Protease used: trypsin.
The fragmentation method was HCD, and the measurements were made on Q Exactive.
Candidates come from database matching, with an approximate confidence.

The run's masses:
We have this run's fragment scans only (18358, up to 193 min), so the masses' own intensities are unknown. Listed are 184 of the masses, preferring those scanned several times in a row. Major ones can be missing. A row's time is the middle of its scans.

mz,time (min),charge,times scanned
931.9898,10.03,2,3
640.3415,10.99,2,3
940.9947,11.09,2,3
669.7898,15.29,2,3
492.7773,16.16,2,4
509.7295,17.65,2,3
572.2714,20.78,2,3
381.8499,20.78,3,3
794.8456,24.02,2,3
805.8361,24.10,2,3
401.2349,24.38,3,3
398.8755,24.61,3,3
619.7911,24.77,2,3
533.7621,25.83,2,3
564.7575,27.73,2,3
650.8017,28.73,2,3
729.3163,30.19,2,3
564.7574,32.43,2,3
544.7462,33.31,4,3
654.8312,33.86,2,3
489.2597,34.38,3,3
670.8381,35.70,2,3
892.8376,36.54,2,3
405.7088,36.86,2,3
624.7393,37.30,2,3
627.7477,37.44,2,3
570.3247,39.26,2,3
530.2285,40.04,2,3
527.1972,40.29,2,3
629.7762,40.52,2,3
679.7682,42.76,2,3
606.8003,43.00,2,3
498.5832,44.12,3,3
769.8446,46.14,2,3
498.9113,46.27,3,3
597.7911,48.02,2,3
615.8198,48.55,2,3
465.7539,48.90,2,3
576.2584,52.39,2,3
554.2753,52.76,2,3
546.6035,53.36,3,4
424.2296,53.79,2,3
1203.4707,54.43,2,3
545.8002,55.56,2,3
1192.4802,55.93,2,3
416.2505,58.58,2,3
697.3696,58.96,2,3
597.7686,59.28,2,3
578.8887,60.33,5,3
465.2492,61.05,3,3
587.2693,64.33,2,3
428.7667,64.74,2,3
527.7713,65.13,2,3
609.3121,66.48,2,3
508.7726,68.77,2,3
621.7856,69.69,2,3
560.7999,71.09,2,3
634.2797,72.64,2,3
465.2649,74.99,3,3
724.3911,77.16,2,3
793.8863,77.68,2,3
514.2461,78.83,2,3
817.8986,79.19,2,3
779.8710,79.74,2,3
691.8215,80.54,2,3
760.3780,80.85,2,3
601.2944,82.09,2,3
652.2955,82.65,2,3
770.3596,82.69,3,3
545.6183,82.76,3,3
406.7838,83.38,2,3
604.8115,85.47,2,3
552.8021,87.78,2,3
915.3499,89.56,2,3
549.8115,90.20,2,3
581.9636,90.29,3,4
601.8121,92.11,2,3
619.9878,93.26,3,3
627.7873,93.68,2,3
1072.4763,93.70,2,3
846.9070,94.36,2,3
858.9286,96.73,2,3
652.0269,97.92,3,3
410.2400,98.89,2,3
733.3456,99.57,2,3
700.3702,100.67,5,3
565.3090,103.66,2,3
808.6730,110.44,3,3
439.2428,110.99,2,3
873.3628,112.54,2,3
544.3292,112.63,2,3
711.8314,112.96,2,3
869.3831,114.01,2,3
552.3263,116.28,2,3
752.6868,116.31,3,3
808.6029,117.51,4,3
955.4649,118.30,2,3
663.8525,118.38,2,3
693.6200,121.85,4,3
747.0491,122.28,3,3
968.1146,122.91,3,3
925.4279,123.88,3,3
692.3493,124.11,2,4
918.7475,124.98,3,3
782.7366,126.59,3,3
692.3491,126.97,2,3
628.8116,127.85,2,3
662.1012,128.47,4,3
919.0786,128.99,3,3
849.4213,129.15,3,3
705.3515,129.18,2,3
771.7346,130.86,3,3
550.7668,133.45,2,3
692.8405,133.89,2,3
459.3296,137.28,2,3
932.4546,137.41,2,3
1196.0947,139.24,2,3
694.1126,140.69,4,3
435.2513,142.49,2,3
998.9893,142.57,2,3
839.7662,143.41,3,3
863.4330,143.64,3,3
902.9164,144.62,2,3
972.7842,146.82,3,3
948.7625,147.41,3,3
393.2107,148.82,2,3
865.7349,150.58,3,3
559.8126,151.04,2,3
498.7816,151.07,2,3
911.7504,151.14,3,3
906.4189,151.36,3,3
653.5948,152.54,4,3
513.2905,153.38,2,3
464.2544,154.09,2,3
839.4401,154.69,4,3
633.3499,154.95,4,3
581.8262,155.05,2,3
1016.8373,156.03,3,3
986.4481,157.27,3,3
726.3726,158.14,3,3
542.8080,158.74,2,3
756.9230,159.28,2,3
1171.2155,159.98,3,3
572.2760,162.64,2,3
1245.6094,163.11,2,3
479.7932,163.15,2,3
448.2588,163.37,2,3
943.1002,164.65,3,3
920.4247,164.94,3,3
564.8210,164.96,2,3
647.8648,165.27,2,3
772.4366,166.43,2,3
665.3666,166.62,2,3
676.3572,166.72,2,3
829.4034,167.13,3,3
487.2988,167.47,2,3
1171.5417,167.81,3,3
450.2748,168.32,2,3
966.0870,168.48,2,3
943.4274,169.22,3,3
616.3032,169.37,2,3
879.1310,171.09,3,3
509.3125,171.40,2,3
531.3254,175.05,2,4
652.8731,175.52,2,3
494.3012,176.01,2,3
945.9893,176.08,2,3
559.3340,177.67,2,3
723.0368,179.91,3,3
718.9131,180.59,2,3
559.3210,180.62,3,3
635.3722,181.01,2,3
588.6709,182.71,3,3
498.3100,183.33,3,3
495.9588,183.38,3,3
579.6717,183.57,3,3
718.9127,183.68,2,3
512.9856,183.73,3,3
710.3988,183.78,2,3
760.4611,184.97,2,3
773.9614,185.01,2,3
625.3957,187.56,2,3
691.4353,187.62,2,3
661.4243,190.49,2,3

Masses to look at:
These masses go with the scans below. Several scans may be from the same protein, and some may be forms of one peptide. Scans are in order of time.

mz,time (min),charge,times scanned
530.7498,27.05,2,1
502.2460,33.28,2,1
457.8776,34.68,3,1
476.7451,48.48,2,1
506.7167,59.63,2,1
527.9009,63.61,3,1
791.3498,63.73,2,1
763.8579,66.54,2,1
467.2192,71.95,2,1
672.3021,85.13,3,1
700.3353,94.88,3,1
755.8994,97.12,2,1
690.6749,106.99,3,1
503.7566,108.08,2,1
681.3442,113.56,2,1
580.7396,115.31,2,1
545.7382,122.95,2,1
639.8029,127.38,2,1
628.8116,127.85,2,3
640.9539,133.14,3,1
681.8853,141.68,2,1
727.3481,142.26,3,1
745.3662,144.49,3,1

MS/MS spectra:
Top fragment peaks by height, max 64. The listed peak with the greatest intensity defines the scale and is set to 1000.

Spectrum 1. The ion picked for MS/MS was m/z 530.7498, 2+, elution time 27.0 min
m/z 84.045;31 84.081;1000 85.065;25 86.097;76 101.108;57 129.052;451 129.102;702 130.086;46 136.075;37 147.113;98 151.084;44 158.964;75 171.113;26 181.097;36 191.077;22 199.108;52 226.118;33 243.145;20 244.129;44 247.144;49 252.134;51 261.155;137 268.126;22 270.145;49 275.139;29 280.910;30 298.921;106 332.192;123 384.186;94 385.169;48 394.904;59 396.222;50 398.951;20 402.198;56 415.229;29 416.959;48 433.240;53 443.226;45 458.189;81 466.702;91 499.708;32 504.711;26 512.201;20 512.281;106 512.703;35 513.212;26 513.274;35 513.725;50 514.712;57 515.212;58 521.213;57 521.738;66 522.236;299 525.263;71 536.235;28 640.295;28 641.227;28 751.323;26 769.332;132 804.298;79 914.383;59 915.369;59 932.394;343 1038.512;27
Interpreted peaks: imm(E-H2O) (84.045) | imm(K-NH3) (84.081) | a1 (101.108) | y1-H2O (129.102) | y1-NH3 (130.086) | imm(Y) (136.075) | y1 (147.113) | y5-H2O++ (268.126) | b2-NH3 (275.139) | y7++ (385.169) | y8-NH3++ (458.189) | y8++ (466.702) | parent-H2O++ (521.738) | parent-NH3++ (522.236) | y5-NH3 (536.235) | y7-H2O (751.323) | y7 (769.332) | b8 (914.383) | y8-NH3 (915.369) | y8 (932.394)
Top hit: KYSEDGSFK (90%)

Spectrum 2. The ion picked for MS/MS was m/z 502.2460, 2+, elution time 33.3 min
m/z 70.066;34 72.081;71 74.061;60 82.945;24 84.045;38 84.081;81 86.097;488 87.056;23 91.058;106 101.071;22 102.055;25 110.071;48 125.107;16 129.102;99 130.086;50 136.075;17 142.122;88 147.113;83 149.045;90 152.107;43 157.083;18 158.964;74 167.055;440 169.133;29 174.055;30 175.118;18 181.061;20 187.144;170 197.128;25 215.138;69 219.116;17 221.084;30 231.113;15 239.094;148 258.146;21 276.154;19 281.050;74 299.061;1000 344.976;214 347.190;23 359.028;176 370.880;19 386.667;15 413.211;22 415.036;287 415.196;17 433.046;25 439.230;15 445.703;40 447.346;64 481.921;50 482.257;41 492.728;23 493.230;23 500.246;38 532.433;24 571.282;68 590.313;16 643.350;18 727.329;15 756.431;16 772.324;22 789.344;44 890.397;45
Interpreted peaks: imm(T) (74.061) | imm(E-H2O) (84.045) | imm(K-NH3) (84.081) | imm(L/I) (86.097) | imm(E) (102.055) | imm(H) (110.071) | y1-H2O (129.102) | y1-NH3 (130.086) | y1 (147.113) | a2 (187.144) | b2-H2O (197.128) | b2 (215.138) | y2-H2O (258.146) | y2 (276.154) | y6-NH3++ (386.667) | y3 (413.211) | b3-H2O (415.196) | y7++ (445.703) | y4 (500.246) | y5 (571.282) | y6-NH3 (772.324) | y6 (789.344) | y7 (890.397)
Top hit: LTW[Dioxidation]ASHEK (75%)

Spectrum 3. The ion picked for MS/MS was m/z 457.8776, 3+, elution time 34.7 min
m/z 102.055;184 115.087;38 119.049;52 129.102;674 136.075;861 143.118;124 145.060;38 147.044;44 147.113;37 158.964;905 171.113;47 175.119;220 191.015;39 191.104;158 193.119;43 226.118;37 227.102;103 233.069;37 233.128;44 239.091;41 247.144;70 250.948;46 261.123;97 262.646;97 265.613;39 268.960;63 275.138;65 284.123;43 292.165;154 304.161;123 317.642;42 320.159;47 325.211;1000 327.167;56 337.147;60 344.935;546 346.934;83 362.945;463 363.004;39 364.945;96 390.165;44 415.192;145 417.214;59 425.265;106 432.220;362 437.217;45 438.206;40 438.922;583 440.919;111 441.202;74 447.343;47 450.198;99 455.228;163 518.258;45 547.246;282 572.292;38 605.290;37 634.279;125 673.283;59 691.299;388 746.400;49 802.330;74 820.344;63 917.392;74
Interpreted peaks: imm(E) (102.055) | imm(Y) (136.075) | y1 (175.119) | y4-NH3++ (265.613) | b2-NH3 (275.138) | int(PEG) (284.123) | b2 (292.165) | y2 (304.161) | y5++ (317.642) | y6-H2O++ (337.147) | int(YPE) (390.165) | y3-NH3 (415.192) | y3 (432.220) | b3-H2O (437.217) | b3-NH3 (438.206) | y8-H2O++ (450.198) | b3 (455.228) | int(KYPE) (518.258) | y4 (547.246) | y5 (634.279) | y6-H2O (673.283) | y6 (691.299) | y7-H2O (802.330) | y7 (820.344) | y8 (917.392)
Top hit: YKYPEGSDQER (99%)

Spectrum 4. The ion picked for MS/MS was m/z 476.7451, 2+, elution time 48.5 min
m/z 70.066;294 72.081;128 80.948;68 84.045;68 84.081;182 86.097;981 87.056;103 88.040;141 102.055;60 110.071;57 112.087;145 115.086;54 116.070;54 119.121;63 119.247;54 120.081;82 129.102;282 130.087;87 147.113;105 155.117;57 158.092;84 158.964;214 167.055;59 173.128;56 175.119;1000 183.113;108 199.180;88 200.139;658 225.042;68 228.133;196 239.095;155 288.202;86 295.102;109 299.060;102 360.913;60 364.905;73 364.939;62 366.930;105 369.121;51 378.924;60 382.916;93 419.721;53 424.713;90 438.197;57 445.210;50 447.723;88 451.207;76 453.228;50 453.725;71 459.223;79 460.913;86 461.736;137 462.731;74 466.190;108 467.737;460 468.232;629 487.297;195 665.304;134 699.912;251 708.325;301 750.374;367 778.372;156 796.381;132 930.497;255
Interpreted peaks: imm(Q-NH3) (84.045) | imm(L/I) (86.097) | a1 (87.056) | imm(R-NH3) (112.087) | y1-NH3 (158.092) | y1 (175.119) | a2 (200.139) | b2 (228.133) | y2 (288.202) | y7++ (419.721) | a4 (438.197) | b4 (466.190) | parent-H2O++ (467.737) | parent-NH3++ (468.232) | y4 (487.297) | y6-NH3 (708.325) | a7 (750.374) | b7 (778.372)
Top hit: NLSEAQLR and a sodium ion in place of a proton (+21.982 Da), position not fixed by the fragments (90%)

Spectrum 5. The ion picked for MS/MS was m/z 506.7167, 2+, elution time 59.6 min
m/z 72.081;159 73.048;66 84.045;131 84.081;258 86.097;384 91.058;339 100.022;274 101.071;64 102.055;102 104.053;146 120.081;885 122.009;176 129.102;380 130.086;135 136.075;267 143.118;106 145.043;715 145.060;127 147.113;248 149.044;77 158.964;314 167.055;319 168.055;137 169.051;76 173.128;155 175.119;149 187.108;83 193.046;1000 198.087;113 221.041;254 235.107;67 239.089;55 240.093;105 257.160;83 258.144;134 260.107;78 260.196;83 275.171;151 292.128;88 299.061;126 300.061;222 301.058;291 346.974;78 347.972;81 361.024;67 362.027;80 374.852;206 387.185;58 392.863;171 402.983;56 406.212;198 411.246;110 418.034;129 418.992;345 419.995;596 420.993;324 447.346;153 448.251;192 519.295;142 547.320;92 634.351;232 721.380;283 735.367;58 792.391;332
Interpreted peaks: imm(E-H2O) (84.045) | imm(K-NH3) (84.081) | imm(L/I) (86.097) | imm(Q) (101.071) | imm(E) (102.055) | imm(M) (104.053) | y1-H2O (129.102) | y1-NH3 (130.086) | y1 (147.113) | a2 (193.046) | b2 (221.041) | y2-H2O (257.160) | y2-NH3 (258.144) | y2 (275.171) | int(GSEI) (387.185) | y3 (406.212) | y4 (519.295) | y6 (735.367) | y7 (792.391)
Top hit: AC[+45.9877]GSEIMQK (90%)

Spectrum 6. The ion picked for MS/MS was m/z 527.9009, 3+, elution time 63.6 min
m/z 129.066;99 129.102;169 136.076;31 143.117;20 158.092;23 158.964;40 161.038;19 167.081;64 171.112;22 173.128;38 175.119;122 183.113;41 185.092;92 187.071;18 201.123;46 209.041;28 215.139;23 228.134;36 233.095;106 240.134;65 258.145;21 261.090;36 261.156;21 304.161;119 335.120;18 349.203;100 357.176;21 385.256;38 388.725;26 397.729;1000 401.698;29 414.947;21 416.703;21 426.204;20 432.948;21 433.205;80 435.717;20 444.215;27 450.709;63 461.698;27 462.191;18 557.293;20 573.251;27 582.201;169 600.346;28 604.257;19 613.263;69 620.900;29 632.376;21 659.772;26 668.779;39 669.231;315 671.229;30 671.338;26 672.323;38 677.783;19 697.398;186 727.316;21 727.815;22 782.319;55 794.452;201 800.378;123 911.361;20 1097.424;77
Interpreted peaks: b2 (129.066) | y1-NH3 (158.092) | y1 (175.119) | b3 (228.134) | y2 (304.161) | y5++ (335.120) | b4 (357.176) | y3 (433.205) | y4 (582.201) | y10-H2O++ (604.257) | y10++ (613.263) | y11-H2O++ (668.779) | y5 (669.231) | b7 (671.338) | y11++ (677.783) | y12++ (727.316) | y12++ 13C (727.815) | y6 (782.319) | b8 (800.378) | y7 (911.361) | y9 (1097.424)
Top hit: GAVEKGEELSC[+45.9877]EER (90%)

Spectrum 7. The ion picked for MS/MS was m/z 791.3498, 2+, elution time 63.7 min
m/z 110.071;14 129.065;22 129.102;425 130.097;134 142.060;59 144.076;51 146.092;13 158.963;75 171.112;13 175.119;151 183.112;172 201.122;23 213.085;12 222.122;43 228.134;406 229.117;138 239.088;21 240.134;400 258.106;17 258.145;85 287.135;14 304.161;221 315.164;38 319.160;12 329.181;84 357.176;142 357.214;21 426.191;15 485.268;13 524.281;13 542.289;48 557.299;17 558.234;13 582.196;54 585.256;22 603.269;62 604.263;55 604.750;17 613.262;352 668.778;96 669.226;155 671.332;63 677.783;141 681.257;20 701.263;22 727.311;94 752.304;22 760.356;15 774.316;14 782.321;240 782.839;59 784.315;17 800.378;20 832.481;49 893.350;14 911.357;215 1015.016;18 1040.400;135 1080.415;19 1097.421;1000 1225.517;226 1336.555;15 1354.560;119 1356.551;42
Same neutral mass as scan 6, at another charge and at about the same time. Recurring here: scan 6's y4, y5, y6, y7, y9, y10++, y11++ and y12++.
Interpreted peaks: b2 (129.065) | int(AV) (171.112) | y1 (175.119) | int(LS-H2O) (183.112) | int(LS) (201.122) | b3 (228.134) | int(VE) (229.117) | int(EK-H2O) (240.134) | int(EK) (258.145) | y2-NH3 (287.135) | y2 (304.161) | int(EKG) (315.164) | a4 (329.181) | b4 (357.176) | int(VEK) (357.214) | b5 (485.268) | b6-H2O (524.281) | b6 (542.289) | y4 (582.196) | y10-NH3++ (604.750) | y10++ (613.262) | y11-H2O++ (668.778) | y5 (669.226) | b7 (671.332) | y11++ (677.783) | y12++ (727.311) | y6 (782.321) | parent-NH3++ (782.839) | b8 (800.378) | y7-H2O (893.350) | y7 (911.357) | y8 (1040.400) | y9 (1097.421) | y10 (1225.517) | y11-H2O (1336.555) | y11 (1354.560)
Top hit: GAVEKGEELSC[+45.9877]EER (90%)

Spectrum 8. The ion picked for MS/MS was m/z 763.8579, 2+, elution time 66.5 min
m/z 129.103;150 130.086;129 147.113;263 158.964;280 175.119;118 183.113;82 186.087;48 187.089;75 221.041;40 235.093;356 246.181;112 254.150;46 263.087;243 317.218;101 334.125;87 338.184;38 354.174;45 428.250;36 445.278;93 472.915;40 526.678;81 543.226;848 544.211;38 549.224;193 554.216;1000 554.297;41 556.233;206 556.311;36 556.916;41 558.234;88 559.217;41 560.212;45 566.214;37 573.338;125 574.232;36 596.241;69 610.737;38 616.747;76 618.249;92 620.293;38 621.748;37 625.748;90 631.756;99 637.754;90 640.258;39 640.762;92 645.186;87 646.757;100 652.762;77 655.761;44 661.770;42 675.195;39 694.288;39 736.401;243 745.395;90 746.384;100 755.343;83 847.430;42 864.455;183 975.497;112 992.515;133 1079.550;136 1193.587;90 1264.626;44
Interpreted peaks: y1-H2O (129.103) | y1-NH3 (130.086) | y1 (147.113) | a2 (235.093) | y2 (246.181) | b2 (263.087) | y3 (317.218) | b3 (334.125) | y4-NH3 (428.250) | y4 (445.278) | y5-NH3 (556.311) | y5 (573.338) | y6 (736.401) | parent-NH3++ (755.343) | y7-NH3 (847.430) | y7 (864.455) | y8-NH3 (975.497) | y8 (992.515) | y9 (1079.550) | y10 (1193.587) | y11 (1264.626)
Top hit: IC[+45.9877]ANSQQYQQAVK (90%)

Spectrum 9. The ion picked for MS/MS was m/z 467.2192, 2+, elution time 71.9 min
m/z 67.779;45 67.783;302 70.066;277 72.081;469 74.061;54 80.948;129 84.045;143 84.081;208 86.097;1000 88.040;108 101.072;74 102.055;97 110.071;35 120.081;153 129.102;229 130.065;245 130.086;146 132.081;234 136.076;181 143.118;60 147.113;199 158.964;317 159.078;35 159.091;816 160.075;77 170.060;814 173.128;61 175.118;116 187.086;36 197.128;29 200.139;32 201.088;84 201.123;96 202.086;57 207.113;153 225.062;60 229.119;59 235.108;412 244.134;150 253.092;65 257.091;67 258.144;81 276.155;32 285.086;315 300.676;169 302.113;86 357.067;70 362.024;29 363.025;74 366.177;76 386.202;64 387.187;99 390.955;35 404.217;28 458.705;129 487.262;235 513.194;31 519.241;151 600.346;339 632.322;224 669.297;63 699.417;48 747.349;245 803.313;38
Interpreted peaks: imm(E-H2O) (84.045) | imm(K-NH3) (84.081) | imm(L/I) (86.097) | imm(D) (88.040) | imm(Q) (101.072) | imm(E) (102.055) | y1-H2O (129.102) | y1-NH3 (130.086) | y1 (147.113) | imm(W) (159.091) | y2-H2O (258.144) | y2 (276.155) | b2 (302.113) | y3-H2O (386.202) | y3-NH3 (387.187) | y3 (404.217) | parent-NH3++ (458.705) | y4 (519.241) | y5 (632.322) | y6 (747.349)
Top hit: WDLDQEK (99%)

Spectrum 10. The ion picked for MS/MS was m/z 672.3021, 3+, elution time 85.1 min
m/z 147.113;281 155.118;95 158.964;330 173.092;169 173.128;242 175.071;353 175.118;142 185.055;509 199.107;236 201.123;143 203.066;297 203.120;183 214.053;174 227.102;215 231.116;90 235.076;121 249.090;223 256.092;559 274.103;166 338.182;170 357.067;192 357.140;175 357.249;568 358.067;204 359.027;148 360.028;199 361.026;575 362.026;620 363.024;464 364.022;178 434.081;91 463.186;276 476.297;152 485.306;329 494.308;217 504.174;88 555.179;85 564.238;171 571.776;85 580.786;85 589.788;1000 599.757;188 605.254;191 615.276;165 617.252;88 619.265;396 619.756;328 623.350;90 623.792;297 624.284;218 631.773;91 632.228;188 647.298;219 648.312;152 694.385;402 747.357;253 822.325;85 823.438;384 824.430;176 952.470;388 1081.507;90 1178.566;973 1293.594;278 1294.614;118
Interpreted peaks: y1 (147.113) | int(AT) (173.092) | int(SL-CO) (173.128) | a2 (175.071) | b2-H2O (185.055) | int(PE-CO) (199.107) | int(SL) (201.123) | b2 (203.066) | int(PE) (227.102) | int(M[Oxidation]S) (235.076) | int(TM[Oxidation]) (249.090) | b3-H2O (256.092) | b3 (274.103) | b4-H2O (357.140) | y3 (357.249) | int(M[Oxidation]SLD) (463.186) | y4-H2O (476.297) | y4 (494.308) | b5-H2O (504.174) | y10-H2O++ (580.786) | y10++ (589.788) | y5 (623.350) | y11++ (647.298) | y6 (694.385) | y13++ (747.357) | y8 (952.470) | y9 (1081.507) | y10 (1178.566) | y11 (1293.594)
Top hit: DSATM[Oxidation]SLDPEEEAEHPIK (99%)

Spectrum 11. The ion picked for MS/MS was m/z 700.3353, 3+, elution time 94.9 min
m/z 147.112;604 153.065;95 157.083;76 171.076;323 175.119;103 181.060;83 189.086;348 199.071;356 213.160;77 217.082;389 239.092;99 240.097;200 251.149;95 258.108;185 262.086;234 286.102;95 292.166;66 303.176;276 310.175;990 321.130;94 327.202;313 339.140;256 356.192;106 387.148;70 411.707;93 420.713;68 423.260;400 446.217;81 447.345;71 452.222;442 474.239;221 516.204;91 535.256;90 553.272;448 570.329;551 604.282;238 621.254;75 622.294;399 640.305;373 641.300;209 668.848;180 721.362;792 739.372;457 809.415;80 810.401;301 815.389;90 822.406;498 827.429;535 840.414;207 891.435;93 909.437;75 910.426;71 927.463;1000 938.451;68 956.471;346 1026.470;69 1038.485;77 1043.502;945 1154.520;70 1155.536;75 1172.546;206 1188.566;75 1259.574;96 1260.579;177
Interpreted peaks: y1 (147.112) | int(TS-H2O) (171.076) | int(TS) (189.086) | int(SE-H2O) (199.071) | int(SE) (217.082) | int(EQ-H2O) (240.097) | int(HL) (251.149) | int(EQ) (258.108) | y2-H2O (292.166) | y2 (310.175) | b3-H2O (321.130) | b3 (339.140) | int(EQE) (387.148) | b8-H2O++ (411.707) | b8++ (420.713) | y3 (423.260) | b4 (452.222) | b5-H2O (535.256) | b5 (553.272) | y4 (570.329) | b6-H2O (622.294) | b6 (640.305) | b7-H2O (721.362) | b7 (739.372) | y6-H2O (809.415) | y6-NH3 (810.401) | y14-H2O++ (815.389) | b8-H2O (822.406) | y6 (827.429) | b8 (840.414) | b9-H2O (909.437) | b9-NH3 (910.426) | y7-H2O (938.451) | y7 (956.471) | y8-NH3 (1026.470) | b10-H2O (1038.485) | y8 (1043.502) | y9 (1172.546) | y10 (1259.574)
Top hit: NSHLTSVTSESEQEFLYK (99%)

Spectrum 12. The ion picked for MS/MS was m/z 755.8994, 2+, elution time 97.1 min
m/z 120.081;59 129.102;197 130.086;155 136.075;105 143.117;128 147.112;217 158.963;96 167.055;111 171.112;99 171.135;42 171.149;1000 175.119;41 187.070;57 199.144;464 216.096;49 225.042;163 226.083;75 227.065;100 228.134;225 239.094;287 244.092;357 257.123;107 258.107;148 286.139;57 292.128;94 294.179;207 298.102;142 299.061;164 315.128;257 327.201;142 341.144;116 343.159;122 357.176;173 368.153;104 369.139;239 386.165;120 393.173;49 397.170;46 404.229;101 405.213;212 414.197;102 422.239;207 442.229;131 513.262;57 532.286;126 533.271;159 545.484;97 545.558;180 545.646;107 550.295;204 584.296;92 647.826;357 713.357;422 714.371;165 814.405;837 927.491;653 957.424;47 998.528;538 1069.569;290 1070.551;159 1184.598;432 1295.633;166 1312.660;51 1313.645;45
Interpreted peaks: imm(F) (120.081) | y1-H2O (129.102) | y1-NH3 (130.086) | imm(Y) (136.075) | y1 (147.112) | a2 (171.149) | int(DA) (187.070) | b2 (199.144) | int(QD-CO) (216.096) | int(VQ) (228.134) | int(QD) (244.092) | int(QQ) (257.123) | int(DAA) (258.107) | int(YQ) (292.128) | y2 (294.179) | int(QDA) (315.128) | b3 (327.201) | int(VQD) (343.159) | int(QDAA) (386.165) | int(TYQ) (393.173) | y3-H2O (404.229) | y3-NH3 (405.213) | int(VQDA) (414.197) | y3 (422.239) | b4 (442.229) | b5 (513.262) | y4-H2O (532.286) | y4-NH3 (533.271) | y4 (550.295) | b6 (584.296) | y11-H2O++ (647.826) | y5 (713.357) | y6 (814.405) | y7 (927.491) | y8 (998.528) | y9 (1069.569) | y10 (1184.598) | y11-NH3 (1295.633) | y11 (1312.660)
Top hit: VVQDAALTYQQFK (99%)

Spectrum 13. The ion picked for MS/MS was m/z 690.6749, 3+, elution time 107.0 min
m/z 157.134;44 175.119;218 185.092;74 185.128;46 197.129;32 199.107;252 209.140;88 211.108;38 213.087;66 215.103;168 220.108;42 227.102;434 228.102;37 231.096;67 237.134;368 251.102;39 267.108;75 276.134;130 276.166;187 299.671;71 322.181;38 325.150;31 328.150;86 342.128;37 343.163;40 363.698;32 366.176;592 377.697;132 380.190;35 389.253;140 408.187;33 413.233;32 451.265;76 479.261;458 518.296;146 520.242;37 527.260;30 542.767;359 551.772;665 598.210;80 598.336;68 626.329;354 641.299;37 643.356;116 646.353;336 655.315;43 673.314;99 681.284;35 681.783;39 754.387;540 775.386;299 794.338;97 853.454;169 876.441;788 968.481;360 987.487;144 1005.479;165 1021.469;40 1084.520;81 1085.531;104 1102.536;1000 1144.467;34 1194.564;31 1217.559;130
Interpreted peaks: y1 (175.119) | int(DP-CO) (185.092) | int(PE-CO) (199.107) | a2 (209.140) | int(DP) (213.087) | int(VD) (215.103) | int(PE) (227.102) | int(ET) (231.096) | b2 (237.134) | int(HE) (267.108) | int(FQ) (276.134) | y2 (276.166) | int(PET) (328.150) | int(DPE) (342.128) | int(QVD) (343.163) | b3 (366.176) | b6++ (377.697) | int(HEI) (380.190) | y3 (389.253) | a4 (451.265) | b4 (479.261) | y4 (518.296) | int(HEIF) (527.260) | y9-H2O++ (542.767) | y9++ (551.772) | a5 (598.336) | b5 (626.329) | y5 (646.353) | b6 (754.387) | y6 (775.386) | b7 (853.454) | y7 (876.441) | b8 (968.481) | y8 (1005.479) | y9-H2O (1084.520) | y9-H2O 13C (1085.531) | y9 (1102.536) | y10 (1217.559)
Top hit: VHEIFQVDPETEQEITR (99%)

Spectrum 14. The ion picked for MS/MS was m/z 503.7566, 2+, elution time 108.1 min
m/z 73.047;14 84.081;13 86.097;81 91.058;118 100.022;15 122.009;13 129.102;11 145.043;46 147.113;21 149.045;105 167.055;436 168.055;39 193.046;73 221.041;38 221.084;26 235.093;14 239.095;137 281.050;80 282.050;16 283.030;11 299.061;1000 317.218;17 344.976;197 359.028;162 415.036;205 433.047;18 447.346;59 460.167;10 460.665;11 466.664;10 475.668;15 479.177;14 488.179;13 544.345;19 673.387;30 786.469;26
Interpreted peaks: imm(K-NH3) (84.081) | imm(L/I) (86.097) | y1-H2O (129.102) | y1 (147.113) | a2 (193.046) | b2 (221.041) | y3 (317.218) | y5 (544.345) | y6 (673.387) | y7 (786.469)
Top hit: AC[+45.9877]LENLGLK (90%)

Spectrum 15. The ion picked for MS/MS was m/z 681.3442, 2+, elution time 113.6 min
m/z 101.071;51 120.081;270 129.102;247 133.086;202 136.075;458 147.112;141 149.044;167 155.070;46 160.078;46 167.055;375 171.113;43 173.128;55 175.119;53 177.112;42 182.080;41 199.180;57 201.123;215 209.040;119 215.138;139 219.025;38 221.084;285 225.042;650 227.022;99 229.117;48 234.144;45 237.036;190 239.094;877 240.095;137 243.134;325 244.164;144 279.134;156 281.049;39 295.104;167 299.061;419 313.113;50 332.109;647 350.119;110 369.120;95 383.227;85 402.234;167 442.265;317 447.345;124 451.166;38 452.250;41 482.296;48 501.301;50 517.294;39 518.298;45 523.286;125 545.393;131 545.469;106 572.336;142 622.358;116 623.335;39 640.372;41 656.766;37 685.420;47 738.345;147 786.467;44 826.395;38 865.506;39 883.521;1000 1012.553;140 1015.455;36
Interpreted peaks: y1-H2O (129.102) | y1 (147.112) | a2 (209.040) | b2-H2O (219.025) | b2 (237.036) | y2 (244.164) | b3-H2O (332.109) | b3 (350.119) | int(PTLA) (383.227) | y4 (402.234) | y9++ (442.265) | int(PTLAV) (482.296) | y5 (501.301) | y6 (572.336) | y7 (685.420) | y8 (786.467) | y9-H2O (865.506) | y9 (883.521) | y10 (1012.553)
Top hit: C[+45.9877]SLEPTLAVSAPK (90%)

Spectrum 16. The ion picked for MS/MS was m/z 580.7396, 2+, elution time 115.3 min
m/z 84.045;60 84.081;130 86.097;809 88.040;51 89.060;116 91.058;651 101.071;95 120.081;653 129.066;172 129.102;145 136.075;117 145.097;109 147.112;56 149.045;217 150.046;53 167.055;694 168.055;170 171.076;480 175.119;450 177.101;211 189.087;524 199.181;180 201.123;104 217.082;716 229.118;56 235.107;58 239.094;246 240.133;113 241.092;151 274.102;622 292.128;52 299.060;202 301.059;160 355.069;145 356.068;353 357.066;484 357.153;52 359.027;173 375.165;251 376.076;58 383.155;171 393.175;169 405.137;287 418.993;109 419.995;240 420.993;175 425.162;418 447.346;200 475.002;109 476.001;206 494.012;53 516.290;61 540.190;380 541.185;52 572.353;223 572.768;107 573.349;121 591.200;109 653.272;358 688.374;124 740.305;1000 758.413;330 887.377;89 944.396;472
Interpreted peaks: imm(L/I) (86.097) | imm(D) (88.040) | imm(F) (120.081) | y1 (175.119) | a2 (189.087) | int(SL) (201.123) | b2 (217.082) | int(LD) (229.118) | int(FS) (235.107) | b3 (274.102) | int(GFS) (292.128) | y3 (425.162) | y4 (540.190) | y5 (653.272) | y6 (740.305) | y7 (887.377) | y8 (944.396)
Top hit: TDGFSLDTC[+45.9877]R (90%)

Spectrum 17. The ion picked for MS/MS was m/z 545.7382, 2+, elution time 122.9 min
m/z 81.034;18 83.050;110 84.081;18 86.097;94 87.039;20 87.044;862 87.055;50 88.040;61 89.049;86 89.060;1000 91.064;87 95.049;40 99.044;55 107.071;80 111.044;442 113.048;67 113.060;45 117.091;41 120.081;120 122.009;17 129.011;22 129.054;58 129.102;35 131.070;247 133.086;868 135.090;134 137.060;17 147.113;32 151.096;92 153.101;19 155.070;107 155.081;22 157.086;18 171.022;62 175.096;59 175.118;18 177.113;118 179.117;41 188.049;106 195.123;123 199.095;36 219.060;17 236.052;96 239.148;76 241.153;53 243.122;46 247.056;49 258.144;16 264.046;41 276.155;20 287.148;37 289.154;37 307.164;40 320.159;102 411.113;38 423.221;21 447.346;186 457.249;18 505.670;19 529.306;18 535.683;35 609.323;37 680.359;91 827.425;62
Interpreted peaks: imm(K-NH3) (84.081) | a1 (87.055) | imm(F) (120.081) | y1-H2O (129.102) | y1 (147.113) | a2 (236.052) | y2-H2O (258.144) | b2 (264.046) | y2 (276.155) | b3 (411.113) | y3 (423.221) | y5 (609.323) | y6 (680.359) | y7 (827.425)
Top hit: NC[+45.9877]FASVFEK (90%)

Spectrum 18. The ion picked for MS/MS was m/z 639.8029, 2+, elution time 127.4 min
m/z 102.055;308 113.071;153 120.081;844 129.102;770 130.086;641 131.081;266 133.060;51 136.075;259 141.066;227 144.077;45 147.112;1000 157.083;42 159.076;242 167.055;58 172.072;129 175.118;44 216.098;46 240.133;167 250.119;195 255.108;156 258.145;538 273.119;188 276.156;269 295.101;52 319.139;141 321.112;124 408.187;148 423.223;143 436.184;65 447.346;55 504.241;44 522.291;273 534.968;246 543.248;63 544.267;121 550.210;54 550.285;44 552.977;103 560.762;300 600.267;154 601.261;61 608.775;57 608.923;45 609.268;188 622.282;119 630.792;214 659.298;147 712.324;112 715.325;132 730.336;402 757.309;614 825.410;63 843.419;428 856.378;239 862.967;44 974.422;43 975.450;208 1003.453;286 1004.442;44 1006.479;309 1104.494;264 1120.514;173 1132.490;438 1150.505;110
Interpreted peaks: imm(E) (102.055) | imm(F) (120.081) | y1-H2O (129.102) | y1-NH3 (130.086) | a2 (131.081) | imm(Y) (136.075) | b2-H2O (141.066) | y1 (147.112) | b2 (159.076) | int(TN) (216.098) | b3-H2O (255.108) | y2-H2O (258.145) | b3 (273.119) | y2 (276.156) | a4 (408.187) | y3 (423.223) | b4 (436.184) | y4 (522.291) | y9++ (560.762) | parent-H2O++ (630.792) | y5 (659.298) | y6-H2O (712.324) | y6 (730.336) | b7 (757.309) | y7-H2O (825.410) | y7 (843.419) | b8 (856.378) | a9 (975.450) | b9 (1003.453) | y8 (1006.479) | a10 (1104.494) | b10 (1132.490)
Top hit: GTNYLADVFEK plus a sodium ion in place of a proton (+21.982 Da), site not determined (90%)

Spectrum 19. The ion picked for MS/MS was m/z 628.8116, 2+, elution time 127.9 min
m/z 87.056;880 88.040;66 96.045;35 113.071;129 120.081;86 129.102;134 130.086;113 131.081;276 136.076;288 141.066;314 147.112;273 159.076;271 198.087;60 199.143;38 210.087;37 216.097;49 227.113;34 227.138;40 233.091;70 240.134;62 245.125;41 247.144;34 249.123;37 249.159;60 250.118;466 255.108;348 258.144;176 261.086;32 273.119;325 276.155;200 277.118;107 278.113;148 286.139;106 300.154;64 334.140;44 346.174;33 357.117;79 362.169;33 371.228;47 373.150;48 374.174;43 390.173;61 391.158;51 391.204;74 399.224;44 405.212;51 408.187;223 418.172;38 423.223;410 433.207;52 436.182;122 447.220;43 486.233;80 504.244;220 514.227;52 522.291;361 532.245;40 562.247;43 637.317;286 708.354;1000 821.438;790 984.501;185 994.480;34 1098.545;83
Against scan 18, the neutral mass is about 21.98 Da lighter. The peaks in common include scan 18's b2, b3, b4, y1, y2, y3 and y4. Shifted by that mass: scan 18's y5 to 637.317, y6 to 708.354, y7 to 821.438, y8 to 984.501.
Interpreted peaks: imm(N) (87.056) | imm(D) (88.040) | imm(F) (120.081) | y1-H2O (129.102) | y1-NH3 (130.086) | a2 (131.081) | imm(Y) (136.076) | b2-H2O (141.066) | y1 (147.112) | b2 (159.076) | int(TN-H2O) (198.087) | int(TN) (216.097) | a3 (245.125) | int(VF) (247.144) | int(FE-CO) (249.123) | int(NY-CO) (250.118) | b3-H2O (255.108) | y2-H2O (258.144) | b3 (273.119) | y2 (276.155) | int(FE) (277.118) | int(NY) (278.113) | int(ADV) (286.139) | int(LAD) (300.154) | int(DVF) (362.169) | int(LADV) (399.224) | y3-H2O (405.212) | a4 (408.187) | b4-H2O (418.172) | y3 (423.223) | int(ADVF) (433.207) | b4 (436.182) | y4 (522.291) | y5 (637.317) | y6 (708.354) | y7 (821.438) | y8 (984.501) | y9 (1098.545)
Top hit: GTNYLADVFEK (99%)

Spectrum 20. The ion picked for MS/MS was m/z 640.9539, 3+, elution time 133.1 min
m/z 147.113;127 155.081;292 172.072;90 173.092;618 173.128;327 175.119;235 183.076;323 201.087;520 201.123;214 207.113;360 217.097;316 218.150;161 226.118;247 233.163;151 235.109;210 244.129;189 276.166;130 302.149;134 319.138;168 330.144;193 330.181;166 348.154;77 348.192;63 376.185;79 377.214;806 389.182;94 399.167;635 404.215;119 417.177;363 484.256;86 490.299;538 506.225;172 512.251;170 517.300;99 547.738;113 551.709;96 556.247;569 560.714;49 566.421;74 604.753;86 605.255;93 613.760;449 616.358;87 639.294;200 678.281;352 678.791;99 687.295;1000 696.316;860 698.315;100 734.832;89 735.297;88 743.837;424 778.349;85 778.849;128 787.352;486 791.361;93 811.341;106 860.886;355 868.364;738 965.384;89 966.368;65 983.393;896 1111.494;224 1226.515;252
Interpreted peaks: a2 (173.092) | int(SL-CO) (173.128) | y1 (175.119) | b2-H2O (183.076) | b2 (201.087) | int(SL) (201.123) | int(FS-CO) (207.113) | int(FS-H2O) (217.097) | int(FS) (235.109) | int(DK) (244.129) | y2 (276.166) | b3-H2O (330.144) | int(FSL-H2O) (330.181) | b3 (348.154) | int(FSL) (348.192) | int(LFD) (376.185) | y3 (377.214) | b4-H2O (417.177) | y4 (490.299) | int(FDKD) (506.225) | y10-NH3++ (547.738) | y10++ (556.247) | b11-NH3++ (604.753) | b11-NH3++ 13C (605.255) | y11++ (613.760) | y5 (639.294) | y12++ (687.295) | y6 (696.316) | y13-H2O++ (734.832) | y13++ (743.837) | y14-H2O++ (778.349) | y14-H2O++ 13C (778.849) | y14++ (787.352) | y7 (811.341) | y15++ (860.886) | y8 (868.364) | y9-H2O (965.384) | y9-NH3 (966.368) | y9 (983.393) | y10 (1111.494) | y11 (1226.515)
Top hit: EAFSLFDKDGDGC[+45.9877]ITTR (90%)

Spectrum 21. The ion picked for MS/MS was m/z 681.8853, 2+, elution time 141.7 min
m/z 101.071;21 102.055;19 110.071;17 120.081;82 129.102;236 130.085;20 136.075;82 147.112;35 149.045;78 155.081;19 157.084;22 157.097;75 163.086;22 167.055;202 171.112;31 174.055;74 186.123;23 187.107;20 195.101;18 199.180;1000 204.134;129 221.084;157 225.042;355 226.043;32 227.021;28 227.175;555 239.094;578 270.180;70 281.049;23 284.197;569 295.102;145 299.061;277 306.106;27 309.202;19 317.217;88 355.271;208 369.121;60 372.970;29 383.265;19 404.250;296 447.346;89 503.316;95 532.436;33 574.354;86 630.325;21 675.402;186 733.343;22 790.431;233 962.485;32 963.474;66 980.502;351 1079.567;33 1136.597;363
Interpreted peaks: y1-H2O (129.102) | y1-NH3 (130.085) | y1 (147.112) | int(GV) (157.097) | int(LG) (171.112) | y2-H2O (186.123) | y2-NH3 (187.107) | a2 (199.180) | y2 (204.134) | b2 (227.175) | int(LGV) (270.180) | b3 (284.197) | int(W[Trp->Kynurenin]D) (306.106) | y3 (317.217) | a4 (355.271) | b4 (383.265) | y4 (404.250) | y5 (503.316) | y6 (574.354) | y7 (675.402) | y8 (790.431) | y9-H2O (962.485) | y9-NH3 (963.474) | y9 (980.502) | y10 (1079.567) | y11 (1136.597)
Top hit: ILGVW[Trp->Kynurenin]DTAVSLGK (90%)

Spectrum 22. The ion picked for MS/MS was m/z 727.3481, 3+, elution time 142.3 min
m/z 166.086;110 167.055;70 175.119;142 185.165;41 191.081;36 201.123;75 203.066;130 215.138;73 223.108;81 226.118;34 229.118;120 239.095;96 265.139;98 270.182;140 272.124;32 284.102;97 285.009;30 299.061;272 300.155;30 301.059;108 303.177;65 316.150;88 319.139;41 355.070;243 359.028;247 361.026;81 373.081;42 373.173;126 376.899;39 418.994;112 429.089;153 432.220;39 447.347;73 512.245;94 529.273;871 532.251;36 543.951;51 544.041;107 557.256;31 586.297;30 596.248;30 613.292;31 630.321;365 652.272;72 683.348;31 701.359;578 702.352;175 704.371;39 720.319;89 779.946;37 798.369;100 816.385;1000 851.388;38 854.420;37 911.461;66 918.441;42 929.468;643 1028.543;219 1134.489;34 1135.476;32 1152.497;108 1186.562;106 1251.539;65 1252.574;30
Interpreted peaks: y1 (175.119) | int(DL-CO) (201.123) | b2 (203.066) | int(PQ) (226.118) | int(DL) (229.118) | y4++ (265.139) | int(LDA) (300.155) | b3 (316.150) | int(W[Trp->Kynurenin]Q) (319.139) | b4 (373.173) | y3 (432.220) | y4-NH3 (512.245) | y4 (529.273) | b6 (557.256) | y5-NH3 (613.292) | y5 (630.321) | int(PSYGGW[Trp->Kynurenin]) (652.272) | y6-H2O (683.348) | y6 (701.359) | y12++ (702.352) | b7 (720.319) | y7-H2O (798.369) | y7 (816.385) | y8-H2O (911.461) | y8 (929.468) | y9 (1028.543) | b11-H2O (1134.489) | b11-NH3 (1135.476) | b11 (1152.497)
Top hit: SDLGPSYGGW[Trp->Kynurenin]QVLDATPQER (85%)

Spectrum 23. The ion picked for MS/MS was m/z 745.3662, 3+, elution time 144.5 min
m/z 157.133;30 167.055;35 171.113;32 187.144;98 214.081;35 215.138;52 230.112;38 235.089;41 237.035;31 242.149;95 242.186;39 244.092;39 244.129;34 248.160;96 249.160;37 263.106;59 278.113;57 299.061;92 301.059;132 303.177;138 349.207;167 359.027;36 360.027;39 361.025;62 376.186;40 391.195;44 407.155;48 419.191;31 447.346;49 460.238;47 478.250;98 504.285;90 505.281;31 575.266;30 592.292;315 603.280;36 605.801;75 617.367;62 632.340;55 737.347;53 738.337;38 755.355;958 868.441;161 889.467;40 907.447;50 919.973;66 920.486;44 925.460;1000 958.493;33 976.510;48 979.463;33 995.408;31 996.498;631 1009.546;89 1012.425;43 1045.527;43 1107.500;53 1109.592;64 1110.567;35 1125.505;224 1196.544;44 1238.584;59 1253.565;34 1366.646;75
Interpreted peaks: int(GI) (171.113) | int(SC[+45.9877]) (237.035) | int(LQ) (242.149) | b2 (242.186) | int(NE) (244.092) | b4-NH3++ (244.129) | y2 (248.160) | int(YN) (278.113) | y3 (349.207) | int(DFL) (376.186) | int(KDF) (391.195) | int(YNE) (407.155) | y4-H2O (460.238) | y4 (478.250) | b4 (504.285) | y5-NH3 (575.266) | y5 (592.292) | b5 (617.367) | y6-H2O (737.347) | y6 (755.355) | y7 (868.441) | b8 (889.467) | y8-H2O (907.447) | y8 (925.460) | b9-H2O (958.493) | b9 (976.510) | y9-NH3 (979.463) | y9 (996.498) | b10-H2O (1107.500) | b10 (1125.505) | b11 (1238.584) | b13 (1366.646)
Top hit: IKDFLQGSSC[+45.9877]IAGIYNETTK (90%)

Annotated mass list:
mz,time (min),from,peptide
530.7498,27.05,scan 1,KYSEDGSFK
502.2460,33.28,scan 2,LTW[Dioxidation]ASHEK (uncertain)
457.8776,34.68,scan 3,YKYPEGSDQER
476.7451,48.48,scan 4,NLSEAQLR with a sodium ion in place of a proton (+21.982 Da); the site is not settled
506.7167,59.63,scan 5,AC[+45.9877]GSEIMQK
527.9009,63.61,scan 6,GAVEKGEELSC[+45.9877]EER
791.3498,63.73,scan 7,GAVEKGEELSC[+45.9877]EER
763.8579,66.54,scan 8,IC[+45.9877]ANSQQYQQAVK
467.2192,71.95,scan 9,WDLDQEK
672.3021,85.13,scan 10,DSATM[Oxidation]SLDPEEEAEHPIK
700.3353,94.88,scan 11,NSHLTSVTSESEQEFLYK
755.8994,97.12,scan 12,VVQDAALTYQQFK
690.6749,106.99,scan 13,VHEIFQVDPETEQEITR
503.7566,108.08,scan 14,AC[+45.9877]LENLGLK
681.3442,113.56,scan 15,C[+45.9877]SLEPTLAVSAPK
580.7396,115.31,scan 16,TDGFSLDTC[+45.9877]R
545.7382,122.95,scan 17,NC[+45.9877]FASVFEK
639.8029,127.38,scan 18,GTNYLADVFEK + a sodium ion in place of a proton (+21.982 Da) (site open)
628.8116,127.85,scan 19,GTNYLADVFEK
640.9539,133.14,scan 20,EAFSLFDKDGDGC[+45.9877]ITTR
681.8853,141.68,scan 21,ILGVW[Trp->Kynurenin]DTAVSLGK
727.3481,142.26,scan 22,SDLGPSYGGW[Trp->Kynurenin]QVLDATPQER
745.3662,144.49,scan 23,IKDFLQGSSC[+45.9877]IAGIYNETTK